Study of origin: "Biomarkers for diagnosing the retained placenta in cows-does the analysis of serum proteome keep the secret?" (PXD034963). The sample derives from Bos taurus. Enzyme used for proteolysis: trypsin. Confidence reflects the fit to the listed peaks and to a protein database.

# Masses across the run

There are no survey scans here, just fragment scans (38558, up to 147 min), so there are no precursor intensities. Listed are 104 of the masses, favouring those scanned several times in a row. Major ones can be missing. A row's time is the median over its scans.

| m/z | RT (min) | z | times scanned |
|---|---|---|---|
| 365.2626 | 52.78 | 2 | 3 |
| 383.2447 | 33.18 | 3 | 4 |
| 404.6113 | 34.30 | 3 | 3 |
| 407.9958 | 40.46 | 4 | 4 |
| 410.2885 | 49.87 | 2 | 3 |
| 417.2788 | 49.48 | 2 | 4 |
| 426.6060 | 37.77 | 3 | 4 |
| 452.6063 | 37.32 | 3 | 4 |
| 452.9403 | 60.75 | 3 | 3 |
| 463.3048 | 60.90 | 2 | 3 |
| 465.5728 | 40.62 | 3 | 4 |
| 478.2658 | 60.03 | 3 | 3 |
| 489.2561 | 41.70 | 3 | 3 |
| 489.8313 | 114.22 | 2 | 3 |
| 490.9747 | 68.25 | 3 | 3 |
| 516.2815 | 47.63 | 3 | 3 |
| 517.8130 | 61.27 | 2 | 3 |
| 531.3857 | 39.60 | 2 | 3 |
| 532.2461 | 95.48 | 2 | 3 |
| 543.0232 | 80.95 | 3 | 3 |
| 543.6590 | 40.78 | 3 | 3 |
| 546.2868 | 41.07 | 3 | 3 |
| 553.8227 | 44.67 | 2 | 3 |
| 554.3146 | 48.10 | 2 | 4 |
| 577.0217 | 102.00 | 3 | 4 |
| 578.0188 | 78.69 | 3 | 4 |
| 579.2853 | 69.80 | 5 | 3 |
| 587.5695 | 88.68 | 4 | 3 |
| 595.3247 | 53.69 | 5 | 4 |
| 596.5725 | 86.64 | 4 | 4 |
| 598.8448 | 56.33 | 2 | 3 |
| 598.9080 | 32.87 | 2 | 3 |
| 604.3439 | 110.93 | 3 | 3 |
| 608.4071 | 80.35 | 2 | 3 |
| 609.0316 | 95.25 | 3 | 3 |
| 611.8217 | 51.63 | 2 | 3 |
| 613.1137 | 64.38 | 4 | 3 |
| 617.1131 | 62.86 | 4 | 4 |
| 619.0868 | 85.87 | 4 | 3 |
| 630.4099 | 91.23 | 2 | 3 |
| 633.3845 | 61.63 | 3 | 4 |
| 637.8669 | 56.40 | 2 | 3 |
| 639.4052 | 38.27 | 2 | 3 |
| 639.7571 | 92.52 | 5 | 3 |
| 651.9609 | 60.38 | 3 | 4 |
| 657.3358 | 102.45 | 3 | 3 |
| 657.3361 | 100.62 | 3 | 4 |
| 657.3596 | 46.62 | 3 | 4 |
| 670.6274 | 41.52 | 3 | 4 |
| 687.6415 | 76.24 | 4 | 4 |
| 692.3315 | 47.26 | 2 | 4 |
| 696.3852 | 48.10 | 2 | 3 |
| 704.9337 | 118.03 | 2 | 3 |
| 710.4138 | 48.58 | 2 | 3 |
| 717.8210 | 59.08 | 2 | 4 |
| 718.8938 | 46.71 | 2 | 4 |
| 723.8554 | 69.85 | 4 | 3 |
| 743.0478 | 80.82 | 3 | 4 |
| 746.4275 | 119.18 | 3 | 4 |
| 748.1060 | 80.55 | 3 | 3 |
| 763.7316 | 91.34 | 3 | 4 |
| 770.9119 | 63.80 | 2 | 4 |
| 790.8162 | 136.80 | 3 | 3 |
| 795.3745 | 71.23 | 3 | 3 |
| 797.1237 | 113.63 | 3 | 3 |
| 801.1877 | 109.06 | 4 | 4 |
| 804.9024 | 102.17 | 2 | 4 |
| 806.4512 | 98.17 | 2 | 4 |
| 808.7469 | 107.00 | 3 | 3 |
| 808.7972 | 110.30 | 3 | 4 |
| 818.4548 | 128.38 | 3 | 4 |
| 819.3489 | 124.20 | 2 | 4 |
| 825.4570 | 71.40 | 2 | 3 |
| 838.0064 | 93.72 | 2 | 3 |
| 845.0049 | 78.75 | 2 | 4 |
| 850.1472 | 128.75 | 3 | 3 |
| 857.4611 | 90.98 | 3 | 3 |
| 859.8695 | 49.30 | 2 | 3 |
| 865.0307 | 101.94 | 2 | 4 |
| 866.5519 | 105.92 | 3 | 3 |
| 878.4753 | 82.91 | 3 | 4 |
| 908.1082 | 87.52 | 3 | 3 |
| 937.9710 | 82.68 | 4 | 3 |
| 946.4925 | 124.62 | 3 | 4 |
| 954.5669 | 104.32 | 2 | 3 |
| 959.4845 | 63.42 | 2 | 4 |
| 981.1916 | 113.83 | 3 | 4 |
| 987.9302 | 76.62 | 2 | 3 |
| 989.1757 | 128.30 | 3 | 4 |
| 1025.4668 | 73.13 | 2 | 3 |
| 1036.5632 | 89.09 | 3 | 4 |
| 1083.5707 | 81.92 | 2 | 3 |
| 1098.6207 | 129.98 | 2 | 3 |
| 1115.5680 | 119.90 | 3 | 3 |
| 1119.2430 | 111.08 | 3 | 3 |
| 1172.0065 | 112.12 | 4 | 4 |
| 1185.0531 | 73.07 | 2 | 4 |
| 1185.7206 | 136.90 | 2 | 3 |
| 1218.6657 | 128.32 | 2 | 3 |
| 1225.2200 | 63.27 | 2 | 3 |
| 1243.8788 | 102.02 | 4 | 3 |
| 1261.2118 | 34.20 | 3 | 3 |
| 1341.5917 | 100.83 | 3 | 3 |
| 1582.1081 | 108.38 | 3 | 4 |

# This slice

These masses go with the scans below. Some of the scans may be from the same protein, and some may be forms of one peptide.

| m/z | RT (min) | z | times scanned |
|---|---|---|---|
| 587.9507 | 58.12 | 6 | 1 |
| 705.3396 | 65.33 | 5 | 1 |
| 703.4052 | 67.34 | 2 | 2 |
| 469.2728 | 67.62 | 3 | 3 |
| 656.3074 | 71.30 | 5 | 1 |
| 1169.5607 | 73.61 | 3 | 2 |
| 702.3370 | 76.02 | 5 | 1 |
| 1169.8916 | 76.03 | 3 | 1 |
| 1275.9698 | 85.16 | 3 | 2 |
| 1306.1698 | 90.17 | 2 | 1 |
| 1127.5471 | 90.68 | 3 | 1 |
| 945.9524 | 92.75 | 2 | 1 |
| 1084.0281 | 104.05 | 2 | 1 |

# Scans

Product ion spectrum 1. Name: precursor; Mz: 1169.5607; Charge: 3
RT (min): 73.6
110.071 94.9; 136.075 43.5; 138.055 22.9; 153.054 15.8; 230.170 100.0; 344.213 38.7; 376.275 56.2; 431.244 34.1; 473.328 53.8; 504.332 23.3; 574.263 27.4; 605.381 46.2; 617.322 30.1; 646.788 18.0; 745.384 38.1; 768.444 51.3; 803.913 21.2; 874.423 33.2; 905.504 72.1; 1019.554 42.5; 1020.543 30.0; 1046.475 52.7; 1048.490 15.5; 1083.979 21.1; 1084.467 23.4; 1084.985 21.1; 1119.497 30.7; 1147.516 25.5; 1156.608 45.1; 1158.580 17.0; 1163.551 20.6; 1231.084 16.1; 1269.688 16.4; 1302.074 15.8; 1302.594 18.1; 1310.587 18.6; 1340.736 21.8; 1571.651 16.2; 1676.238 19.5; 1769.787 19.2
Peak assignments:
376.28  y1 +K(+229.16)
504.33  y2 +Q
605.38  y3 +T
768.44  y4 +Y
905.50  y5 +H
1019.55  y6 +N
1156.61  y7 +H
1269.69  y8 +L
1340.74  y9 +A
803.91  y11^2+ +HE
1231.08  y18^2+
344.21  b1 +(+229.16)-N
431.24  b2 +S
617.32  b3 +W
745.38  b4 +Q
874.42  b5 +E
1046.48  b7 +GD
1147.52  b8 +T
1310.59  b9 +Y
1571.65  b11 +TC(+57.02)
1769.79  b13 +VV
1083.98  b16^2+ +MHE
1119.50  b17^2+ +A
1163.55  prec-18^3+
110.07  immonium H
136.08  immonium Y
230.17  tag ion
Peptide matches: {"(+229.16)-NSWQEGDTYTC(+57.02)VVMHEALHNHYTQK(+229.16)": 0.99}

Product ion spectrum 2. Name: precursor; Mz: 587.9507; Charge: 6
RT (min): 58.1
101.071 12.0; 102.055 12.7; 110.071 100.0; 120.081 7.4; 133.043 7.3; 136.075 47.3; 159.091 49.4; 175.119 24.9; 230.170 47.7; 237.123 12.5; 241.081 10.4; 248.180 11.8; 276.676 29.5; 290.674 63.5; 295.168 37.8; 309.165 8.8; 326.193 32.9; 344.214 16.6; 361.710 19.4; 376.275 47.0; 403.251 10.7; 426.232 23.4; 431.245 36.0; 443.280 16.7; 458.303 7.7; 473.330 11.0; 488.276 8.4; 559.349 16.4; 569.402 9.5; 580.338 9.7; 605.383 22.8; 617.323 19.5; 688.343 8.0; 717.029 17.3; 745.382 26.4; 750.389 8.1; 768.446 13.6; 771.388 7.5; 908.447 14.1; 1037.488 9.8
Against scan 1, the neutral mass is about 16.00 Da heavier. Shared peaks include scan 1's b1, b2, b3, b4, y1, y3 and y4.
Peak assignments:
376.28  y1 +K(+229.16)
605.38  y3 +TQ
768.45  y4 +Y
344.21  b1 +(+229.16)-N
431.25  b2 +S
617.32  b3 +W
745.38  b4 +Q
403.25  a2
101.07  immonium Q
102.06  immonium E
110.07  immonium H
133.04  immonium C(cam)
136.08  immonium Y
159.09  immonium W
230.17  tag ion
Peptide matches: {"(+229.16)-NSWQEGDTYTC(+57.02)VVM(+15.99)HEALHNHYTQK(+229.16)": 0.85}

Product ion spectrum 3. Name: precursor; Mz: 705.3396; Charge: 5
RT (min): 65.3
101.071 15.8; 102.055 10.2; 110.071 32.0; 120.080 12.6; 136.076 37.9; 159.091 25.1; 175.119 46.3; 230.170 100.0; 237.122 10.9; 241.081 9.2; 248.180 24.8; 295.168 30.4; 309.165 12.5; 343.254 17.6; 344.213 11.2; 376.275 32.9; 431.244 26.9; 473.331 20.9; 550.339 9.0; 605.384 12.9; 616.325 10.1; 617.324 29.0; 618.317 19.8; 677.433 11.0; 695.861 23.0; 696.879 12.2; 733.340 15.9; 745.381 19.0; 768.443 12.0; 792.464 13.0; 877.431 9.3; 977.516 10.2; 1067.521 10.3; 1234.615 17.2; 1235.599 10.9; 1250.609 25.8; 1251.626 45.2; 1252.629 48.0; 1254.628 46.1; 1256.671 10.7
Same neutral mass as scan 2, in a different charge state, but 7 min later. Recurring here: scan 2's b1, b2, b3, b4, y1, y3 and y4.
Peak assignments:
376.28  y1 +K(+229.16)
605.38  y3 +TQ
768.44  y4 +Y
877.43  y12^2+
618.32  y13^3+ +V
344.21  b1 +(+229.16)-N
431.24  b2 +S
617.32  b3 +W
745.38  b4 +Q
101.07  immonium Q
102.06  immonium E
110.07  immonium H
136.08  immonium Y
159.09  immonium W
230.17  tag ion
Peptide matches: {"(+229.16)-NSWQEGDTYTC(+57.02)VVM(+15.99)HEALHNHYTQK(+229.16)": 0.85}

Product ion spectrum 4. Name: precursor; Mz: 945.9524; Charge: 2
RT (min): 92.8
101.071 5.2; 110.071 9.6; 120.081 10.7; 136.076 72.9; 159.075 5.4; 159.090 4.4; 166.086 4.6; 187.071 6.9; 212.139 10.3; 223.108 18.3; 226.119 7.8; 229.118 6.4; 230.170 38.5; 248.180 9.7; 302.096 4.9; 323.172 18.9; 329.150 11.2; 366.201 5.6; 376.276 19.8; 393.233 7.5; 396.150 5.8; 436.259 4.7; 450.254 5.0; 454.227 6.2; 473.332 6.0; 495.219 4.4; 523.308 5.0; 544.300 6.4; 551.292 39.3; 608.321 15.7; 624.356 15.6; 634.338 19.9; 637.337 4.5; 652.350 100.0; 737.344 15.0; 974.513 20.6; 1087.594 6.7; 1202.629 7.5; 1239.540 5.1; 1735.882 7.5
Peak assignments:
166.09  y1 +F
329.15  y2 +Y
1239.54  y11
393.23  b1 +(+229.16)-Y
450.25  b2 +G
652.35  b4 +TT
974.51  b7 +PPQ
1087.59  b8 +L
1202.63  b9 +D
634.34  b4-18
523.31  a3
624.36  a4
159.08  internal GT
187.07  internal DA
226.12  internal PQ
229.12  internal LD
302.10  internal DAD
323.17  internal PPQ
454.23  internal PQLD
101.07  immonium Q
120.08  immonium F
136.08  immonium Y
230.17  tag ion
Peptide matches: {"(+229.16)-YGTTPPQLDADSSYF": 0.99}

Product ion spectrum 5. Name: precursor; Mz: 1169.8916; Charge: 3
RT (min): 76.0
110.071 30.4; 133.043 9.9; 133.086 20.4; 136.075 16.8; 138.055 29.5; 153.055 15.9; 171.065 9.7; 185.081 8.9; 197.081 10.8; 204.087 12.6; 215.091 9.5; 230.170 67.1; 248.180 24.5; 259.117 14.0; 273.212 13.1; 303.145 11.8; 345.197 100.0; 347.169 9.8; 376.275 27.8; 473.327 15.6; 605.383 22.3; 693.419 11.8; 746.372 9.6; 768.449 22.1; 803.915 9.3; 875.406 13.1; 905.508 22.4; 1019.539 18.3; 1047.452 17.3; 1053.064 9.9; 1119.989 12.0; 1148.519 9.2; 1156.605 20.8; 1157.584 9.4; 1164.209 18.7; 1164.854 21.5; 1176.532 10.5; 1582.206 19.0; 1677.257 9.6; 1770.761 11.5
Compared with scan 1, this peptide measures about 0.99 Da heavier. Shared peaks include scan 1's y1, y3, y4, y5, y6, y7 and y11^2+. Shifted by that mass: scan 1's b1 to 345.20, b4 to 746.37, b5 to 875.41, b7 to 1047.45, b8 to 1148.52.
Peak assignments:
376.28  y1 +K(+229.16)
605.38  y3 +TQ
768.45  y4 +Y
905.51  y5 +H
1019.54  y6 +N
1156.61  y7 +H
803.92  y11^2+
1582.21  y24^2+
345.20  b1 +(+229.16)-N(+0.98)
746.37  b4 +SWQ
875.41  b5 +E
1047.45  b7 +GD
1148.52  b8 +T
1770.76  b13
1119.99  b17^2+
1176.53  b18^2+ +L
1164.21  prec-17^3+
110.07  immonium H
133.04  immonium C(cam)
136.08  immonium Y
230.17  tag ion
Peptide matches: {"(+229.16)-N(+0.98)SWQEGDTYTC(+57.02)VVMHEALHNHYTQK(+229.16)": 0.98}

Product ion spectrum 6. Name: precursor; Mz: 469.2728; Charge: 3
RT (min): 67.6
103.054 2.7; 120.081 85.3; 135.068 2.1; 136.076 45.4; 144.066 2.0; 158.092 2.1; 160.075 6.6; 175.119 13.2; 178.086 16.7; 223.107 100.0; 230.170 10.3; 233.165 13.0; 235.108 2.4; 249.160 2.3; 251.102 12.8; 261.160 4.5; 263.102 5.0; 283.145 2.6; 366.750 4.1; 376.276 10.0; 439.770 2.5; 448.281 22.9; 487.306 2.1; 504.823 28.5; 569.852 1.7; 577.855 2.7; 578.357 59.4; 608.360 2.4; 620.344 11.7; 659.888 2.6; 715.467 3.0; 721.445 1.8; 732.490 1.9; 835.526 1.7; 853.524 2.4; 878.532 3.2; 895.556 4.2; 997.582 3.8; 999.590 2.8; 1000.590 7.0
Peak assignments:
175.12  y1 +R
732.49  y4 +SK(+229.16)L
366.75  y4^2+
895.56  y5 +Y
448.28  y5^2+
504.82  y6^2+ +L
578.36  y7^2+ +F
659.89  y8^2+ +Y
251.10  b2 +SY
158.09  y1-17
715.47  y4-17
878.53  y5-17
439.77  y5-17^2+
223.11  a2
233.17  internal FL-28
261.16  internal FL
608.36  internal YSK(+229.16)
721.45  internal LYSK(+229.16)
120.08  immonium F
136.08  immonium Y
230.17  tag ion
Peptide matches: {"SYFLYSK(+229.16)LR": 0.99}

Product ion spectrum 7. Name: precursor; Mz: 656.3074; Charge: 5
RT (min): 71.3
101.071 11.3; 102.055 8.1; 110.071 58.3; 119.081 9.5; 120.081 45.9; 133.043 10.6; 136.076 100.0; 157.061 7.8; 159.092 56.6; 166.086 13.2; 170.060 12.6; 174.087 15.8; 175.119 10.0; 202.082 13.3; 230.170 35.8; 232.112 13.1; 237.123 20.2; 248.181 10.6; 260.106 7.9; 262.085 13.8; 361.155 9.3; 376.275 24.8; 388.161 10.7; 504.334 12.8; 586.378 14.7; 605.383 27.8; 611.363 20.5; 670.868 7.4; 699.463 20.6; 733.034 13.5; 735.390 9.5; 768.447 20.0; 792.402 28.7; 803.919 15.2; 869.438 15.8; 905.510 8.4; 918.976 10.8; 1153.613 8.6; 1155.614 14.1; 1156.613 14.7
Compared with scan 1, this peptide measures about 229.16 Da lighter. Shared peaks include that scan's y1, y2, y3, y4, y5, y7 and y11^2+. Shifted by that mass: that scan's b2 to 202.08, b3 to 388.16.
Peak assignments:
376.28  y1 +K(+229.16)
504.33  y2 +Q
605.38  y3 +T
768.45  y4 +Y
905.51  y5 +H
1156.61  y7 +HN
670.87  y9^2+ +AL
735.39  y10^2+ +E
803.92  y11^2+ +H
869.44  y12^2+ +M
918.98  y13^2+ +V
733.03  y16^3+ +TC(+57.02)V
202.08  b2 +NS
388.16  b3 +W
174.09  a2
232.11  internal C(+57.02)V-28
260.11  internal C(+57.02)V
262.09  internal TC(+57.02)
361.16  internal TC(+57.02)V
101.07  immonium Q
102.06  immonium E
110.07  immonium H
133.04  immonium C(cam)
136.08  immonium Y
159.09  immonium W
230.17  tag ion
Peptide matches: {"NSWQEGDTYTC(+57.02)VVMHEALHNHYTQK(+229.16)": 0.99}

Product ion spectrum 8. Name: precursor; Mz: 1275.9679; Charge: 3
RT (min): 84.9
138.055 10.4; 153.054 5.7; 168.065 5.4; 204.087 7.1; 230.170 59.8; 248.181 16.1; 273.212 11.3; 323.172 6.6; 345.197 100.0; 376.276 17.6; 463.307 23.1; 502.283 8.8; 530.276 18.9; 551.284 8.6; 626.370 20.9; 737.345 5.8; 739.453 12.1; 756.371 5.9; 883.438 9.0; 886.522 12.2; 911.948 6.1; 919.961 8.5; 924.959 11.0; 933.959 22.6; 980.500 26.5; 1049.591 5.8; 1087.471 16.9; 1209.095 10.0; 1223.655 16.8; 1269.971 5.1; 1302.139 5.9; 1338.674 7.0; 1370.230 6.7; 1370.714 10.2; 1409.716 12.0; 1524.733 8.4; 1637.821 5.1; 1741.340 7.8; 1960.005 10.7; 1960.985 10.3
Peak assignments:
376.28  y1 +K(+229.16)
463.31  y2 +S
626.37  y3 +Y
739.45  y4 +L
886.52  y5 +F
1049.59  y6 +Y
1223.66  y8 +SS
1338.67  y9 +D
1409.72  y10 +A
1524.73  y11 +D
1637.82  y12 +L
1960.01  y15 +PPQ
980.50  y15^2+
1370.23  y20^2+
1741.34  y27^2+
345.20  b1 +(+229.16)-N(+0.98)
530.28  b3 +GQ
756.37  b5 +PE
1087.47  b8 +SED
883.44  b12^2+
933.96  b13^2+ +T
1209.10  b18^2+
1302.14  b20^2+ +AD
924.96  b13-18^2+
502.28  a3
1269.97  prec-18^3+
323.17  internal PPQ
551.28  internal PPQLD
230.17  tag ion
Peptide matches: {"(+229.16)-N(+0.98)GQPESEDK(+229.16)YGTTPPQLDADSSYFLYSK(+229.16)": 0.99}

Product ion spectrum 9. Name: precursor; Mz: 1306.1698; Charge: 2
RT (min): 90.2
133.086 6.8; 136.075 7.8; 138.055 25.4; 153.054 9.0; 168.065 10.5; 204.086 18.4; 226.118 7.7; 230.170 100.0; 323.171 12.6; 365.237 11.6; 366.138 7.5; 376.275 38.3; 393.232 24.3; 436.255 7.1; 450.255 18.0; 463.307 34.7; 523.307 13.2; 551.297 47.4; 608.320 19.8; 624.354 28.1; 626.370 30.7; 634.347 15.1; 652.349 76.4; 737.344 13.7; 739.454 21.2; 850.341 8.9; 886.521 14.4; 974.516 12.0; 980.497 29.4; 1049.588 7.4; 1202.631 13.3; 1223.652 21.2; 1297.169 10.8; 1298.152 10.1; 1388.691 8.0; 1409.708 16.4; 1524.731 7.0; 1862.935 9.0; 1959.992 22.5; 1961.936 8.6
Compared with scan 4, the neutral mass is about 720.43 Da heavier. Recurring here: that scan's b1, b2, b4, b7 and b9. Shifted by that mass: scan 4's y1 to 886.52 (y5 here), y2 to 1049.59 (y6 here), y11 to 1959.99 (y15 here).
Peak assignments:
376.28  y1 +K(+229.16)
463.31  y2 +S
626.37  y3 +Y
739.45  y4 +L
886.52  y5 +F
1049.59  y6 +Y
1223.65  y8 +SS
1409.71  y10 +AD
1524.73  y11 +D
1862.94  y14 +PQL
1959.99  y15 +P
980.50  y15^2+
393.23  b1 +(+229.16)-Y
450.26  b2 +G
551.30  b3 +T
652.35  b4 +T
974.52  b7 +PPQ
1202.63  b9 +LD
1388.69  b11 +AD
634.35  b4-18
365.24  a1
523.31  a3
624.35  a4
1297.17  prec-18^2+
226.12  internal PQ
323.17  internal PPQ
436.26  internal PPQL
136.08  immonium Y
230.17  tag ion
Peptide matches: {"(+229.16)-YGTTPPQLDADSSYFLYSK(+229.16)": 0.99}

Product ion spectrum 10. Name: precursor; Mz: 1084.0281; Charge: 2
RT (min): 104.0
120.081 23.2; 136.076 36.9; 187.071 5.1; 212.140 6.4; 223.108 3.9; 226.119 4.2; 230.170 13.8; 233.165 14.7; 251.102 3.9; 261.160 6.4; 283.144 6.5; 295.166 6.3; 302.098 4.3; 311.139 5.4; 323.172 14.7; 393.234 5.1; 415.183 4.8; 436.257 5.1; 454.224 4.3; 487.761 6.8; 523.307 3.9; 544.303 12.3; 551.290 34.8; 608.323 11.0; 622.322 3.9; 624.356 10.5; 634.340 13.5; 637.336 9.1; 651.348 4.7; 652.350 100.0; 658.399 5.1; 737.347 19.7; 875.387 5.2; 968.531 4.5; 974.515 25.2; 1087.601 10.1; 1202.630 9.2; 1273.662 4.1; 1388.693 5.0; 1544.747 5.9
Relative to scan 4, the neutral mass is about 276.15 Da heavier. Shared peaks include scan 4's b1, b4, b7, b8 and b9.
Peak assignments:
295.17  y2 +LY
393.23  b1 +(+229.16)-Y
652.35  b4 +GTT
974.52  b7 +PPQ
1087.60  b8 +L
1202.63  b9 +D
1273.66  b10 +A
1388.69  b11 +D
634.34  b4-18
1544.75  b13-18
523.31  a3
624.36  a4
187.07  internal DA
223.11  internal SY-28
226.12  internal PQ
233.17  internal FL-28
251.10  internal SY
261.16  internal FL
283.14  internal YF-28
302.10  internal DAD
311.14  internal YF
323.17  internal PPQ
415.18  internal LDAD
436.26  internal PPQL
622.32  internal PPQLDA
120.08  immonium F
136.08  immonium Y
230.17  tag ion
Peptide matches: {"(+229.16)-YGTTPPQLDADSSYFLY": 0.99}

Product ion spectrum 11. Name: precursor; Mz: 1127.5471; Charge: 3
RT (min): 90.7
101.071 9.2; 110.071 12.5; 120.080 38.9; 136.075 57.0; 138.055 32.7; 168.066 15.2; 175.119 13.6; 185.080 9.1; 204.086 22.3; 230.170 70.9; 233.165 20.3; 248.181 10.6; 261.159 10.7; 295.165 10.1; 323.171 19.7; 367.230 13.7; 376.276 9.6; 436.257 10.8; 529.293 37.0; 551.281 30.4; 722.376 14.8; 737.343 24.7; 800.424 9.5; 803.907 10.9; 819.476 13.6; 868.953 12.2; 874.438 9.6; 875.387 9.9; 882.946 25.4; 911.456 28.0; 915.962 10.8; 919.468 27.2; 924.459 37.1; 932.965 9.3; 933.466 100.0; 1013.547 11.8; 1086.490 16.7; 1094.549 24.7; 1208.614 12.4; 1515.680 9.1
Peak assignments:
295.17  y2 +LY
529.29  b3 +(+229.16)-NGQ
1086.49  b8
722.38  b9^2+ +K(+229.16)
803.91  b10^2+ +Y
882.95  b12^2+ +GT
933.47  b13^2+ +T
1094.55  b16^2+ +PPQ
1208.61  b18^2+ +LD
874.44  b12-17^2+
924.46  b13-18^2+
233.17  internal FL-28
261.16  internal FL
323.17  internal PPQ
436.26  internal PPQL
551.28  internal PPQLD
101.07  immonium Q
120.08  immonium F
136.08  immonium Y
230.17  tag ion
Peptide matches: {"(+229.16)-NGQPESEDK(+229.16)YGTTPPQLDADSSYFLY": 0.90}

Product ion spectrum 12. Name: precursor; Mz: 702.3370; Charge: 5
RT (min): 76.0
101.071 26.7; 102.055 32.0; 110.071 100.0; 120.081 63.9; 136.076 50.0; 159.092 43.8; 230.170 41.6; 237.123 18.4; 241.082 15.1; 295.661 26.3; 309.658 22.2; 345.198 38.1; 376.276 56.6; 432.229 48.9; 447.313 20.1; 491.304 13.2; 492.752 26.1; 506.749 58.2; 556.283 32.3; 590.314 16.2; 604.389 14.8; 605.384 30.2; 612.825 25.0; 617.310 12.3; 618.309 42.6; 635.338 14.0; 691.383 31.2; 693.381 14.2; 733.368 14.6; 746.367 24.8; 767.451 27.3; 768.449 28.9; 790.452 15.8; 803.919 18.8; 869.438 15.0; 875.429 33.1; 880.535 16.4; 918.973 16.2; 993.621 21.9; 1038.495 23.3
The same neutral mass as scan 5, in a different charge state and at about the same time. Recurring here: scan 5's b1, b4, y1, y3, y4 and y11^2+.
Peak assignments:
376.28  y1 +K(+229.16)
605.38  y3 +TQ
768.45  y4 +Y
803.92  y11^2+
869.44  y12^2+ +M
918.97  y13^2+ +V
345.20  b1 +(+229.16)-N(+0.98)
432.23  b2 +S
618.31  b3 +W
746.37  b4 +Q
590.31  a3
101.07  immonium Q
102.06  immonium E
110.07  immonium H
136.08  immonium Y
159.09  immonium W
230.17  tag ion
Peptide matches: {"(+229.16)-N(+0.98)SWQEGDTYTC(+57.02)VVMHEALHNHYTQK(+229.16)": 0.90}

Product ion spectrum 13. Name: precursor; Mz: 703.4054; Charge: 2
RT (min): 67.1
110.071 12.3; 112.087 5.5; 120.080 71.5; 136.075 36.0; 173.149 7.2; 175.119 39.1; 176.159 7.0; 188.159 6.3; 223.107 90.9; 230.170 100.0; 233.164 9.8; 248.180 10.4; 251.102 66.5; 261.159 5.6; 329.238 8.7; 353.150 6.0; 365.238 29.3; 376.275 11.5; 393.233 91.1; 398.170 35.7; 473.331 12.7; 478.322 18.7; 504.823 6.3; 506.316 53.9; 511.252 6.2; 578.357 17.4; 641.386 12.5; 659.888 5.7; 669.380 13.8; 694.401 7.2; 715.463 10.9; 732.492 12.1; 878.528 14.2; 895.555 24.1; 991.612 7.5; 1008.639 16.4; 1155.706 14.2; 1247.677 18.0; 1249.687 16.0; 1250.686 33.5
Same neutral mass as scan 6, at another charge. Shared peaks include scan 6's b2, y1, y4, y5, y6^2+, y7^2+ and y8^2+.
Peak assignments:
175.12  y1 +R
732.49  y4 +SK(+229.16)L
895.56  y5 +Y
1008.64  y6 +L
504.82  y6^2+
1155.71  y7 +F
578.36  y7^2+
659.89  y8^2+ +Y
251.10  b2 +SY
398.17  b3 +F
511.25  b4 +L
715.46  y4-17
878.53  y5-17
991.61  y6-17
223.11  a2
694.40  prec-18^2+
233.16  internal FL-28
261.16  internal FL
112.09  immonium R-17
120.08  immonium F
136.08  immonium Y
230.17  tag ion
Peptide matches: {"SYFLYSK(+229.16)LR": 0.99}

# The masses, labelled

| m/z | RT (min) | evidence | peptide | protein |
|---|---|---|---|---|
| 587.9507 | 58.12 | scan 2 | (+229.16)-NSWQEGDTYTC(+57.02)VVM(+15.99)HEALHNHYTQK(+229.16) | Ig-like domain-containing protein (A0A3Q1M3L6) |
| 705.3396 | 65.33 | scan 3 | (+229.16)-NSWQEGDTYTC(+57.02)VVM(+15.99)HEALHNHYTQK(+229.16) | Ig-like domain-containing protein (A0A3Q1M3L6) |
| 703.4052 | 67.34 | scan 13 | SYFLYSK(+229.16)LR | Ig-like domain-containing protein (A0A3Q1M3L6) |
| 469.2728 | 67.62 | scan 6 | SYFLYSK(+229.16)LR | Ig-like domain-containing protein (A0A3Q1M3L6) |
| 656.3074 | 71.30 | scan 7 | NSWQEGDTYTC(+57.02)VVMHEALHNHYTQK(+229.16) | Ig-like domain-containing protein (A0A3Q1M3L6) |
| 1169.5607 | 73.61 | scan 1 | (+229.16)-NSWQEGDTYTC(+57.02)VVMHEALHNHYTQK(+229.16) | Ig-like domain-containing protein (A0A3Q1M3L6) |
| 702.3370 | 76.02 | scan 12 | (+229.16)-N(+0.98)SWQEGDTYTC(+57.02)VVMHEALHNHYTQK(+229.16) | Ig-like domain-containing protein (A0A3Q1M3L6) |
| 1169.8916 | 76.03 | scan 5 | (+229.16)-N(+0.98)SWQEGDTYTC(+57.02)VVMHEALHNHYTQK(+229.16) | Ig-like domain-containing protein (A0A3Q1M3L6) |
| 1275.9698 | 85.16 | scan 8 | (+229.16)-N(+0.98)GQPESEDK(+229.16)YGTTPPQLDADSSYFLYSK(+229.16) | Ig-like domain-containing protein (A0A3Q1M3L6) |
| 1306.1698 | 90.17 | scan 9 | (+229.16)-YGTTPPQLDADSSYFLYSK(+229.16) | Ig-like domain-containing protein (A0A3Q1M3L6) |
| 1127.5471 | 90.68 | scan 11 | (+229.16)-NGQPESEDK(+229.16)YGTTPPQLDADSSYFLY | Ig-like domain-containing protein (A0A3Q1M3L6) |
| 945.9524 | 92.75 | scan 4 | (+229.16)-YGTTPPQLDADSSYF | Ig-like domain-containing protein (A0A3Q1M3L6) |
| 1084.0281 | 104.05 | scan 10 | (+229.16)-YGTTPPQLDADSSYFLY | Ig-like domain-containing protein (A0A3Q1M3L6) |

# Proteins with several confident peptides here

- Scans 1, 2, 3, 4, 5, 6, 7, 8, 9, 10, 11, 12 and 13: 7 peptides of Ig-like domain-containing protein (A0A3Q1M3L6). These scans cover residues 290-319 and 323-347 of its 425 residues.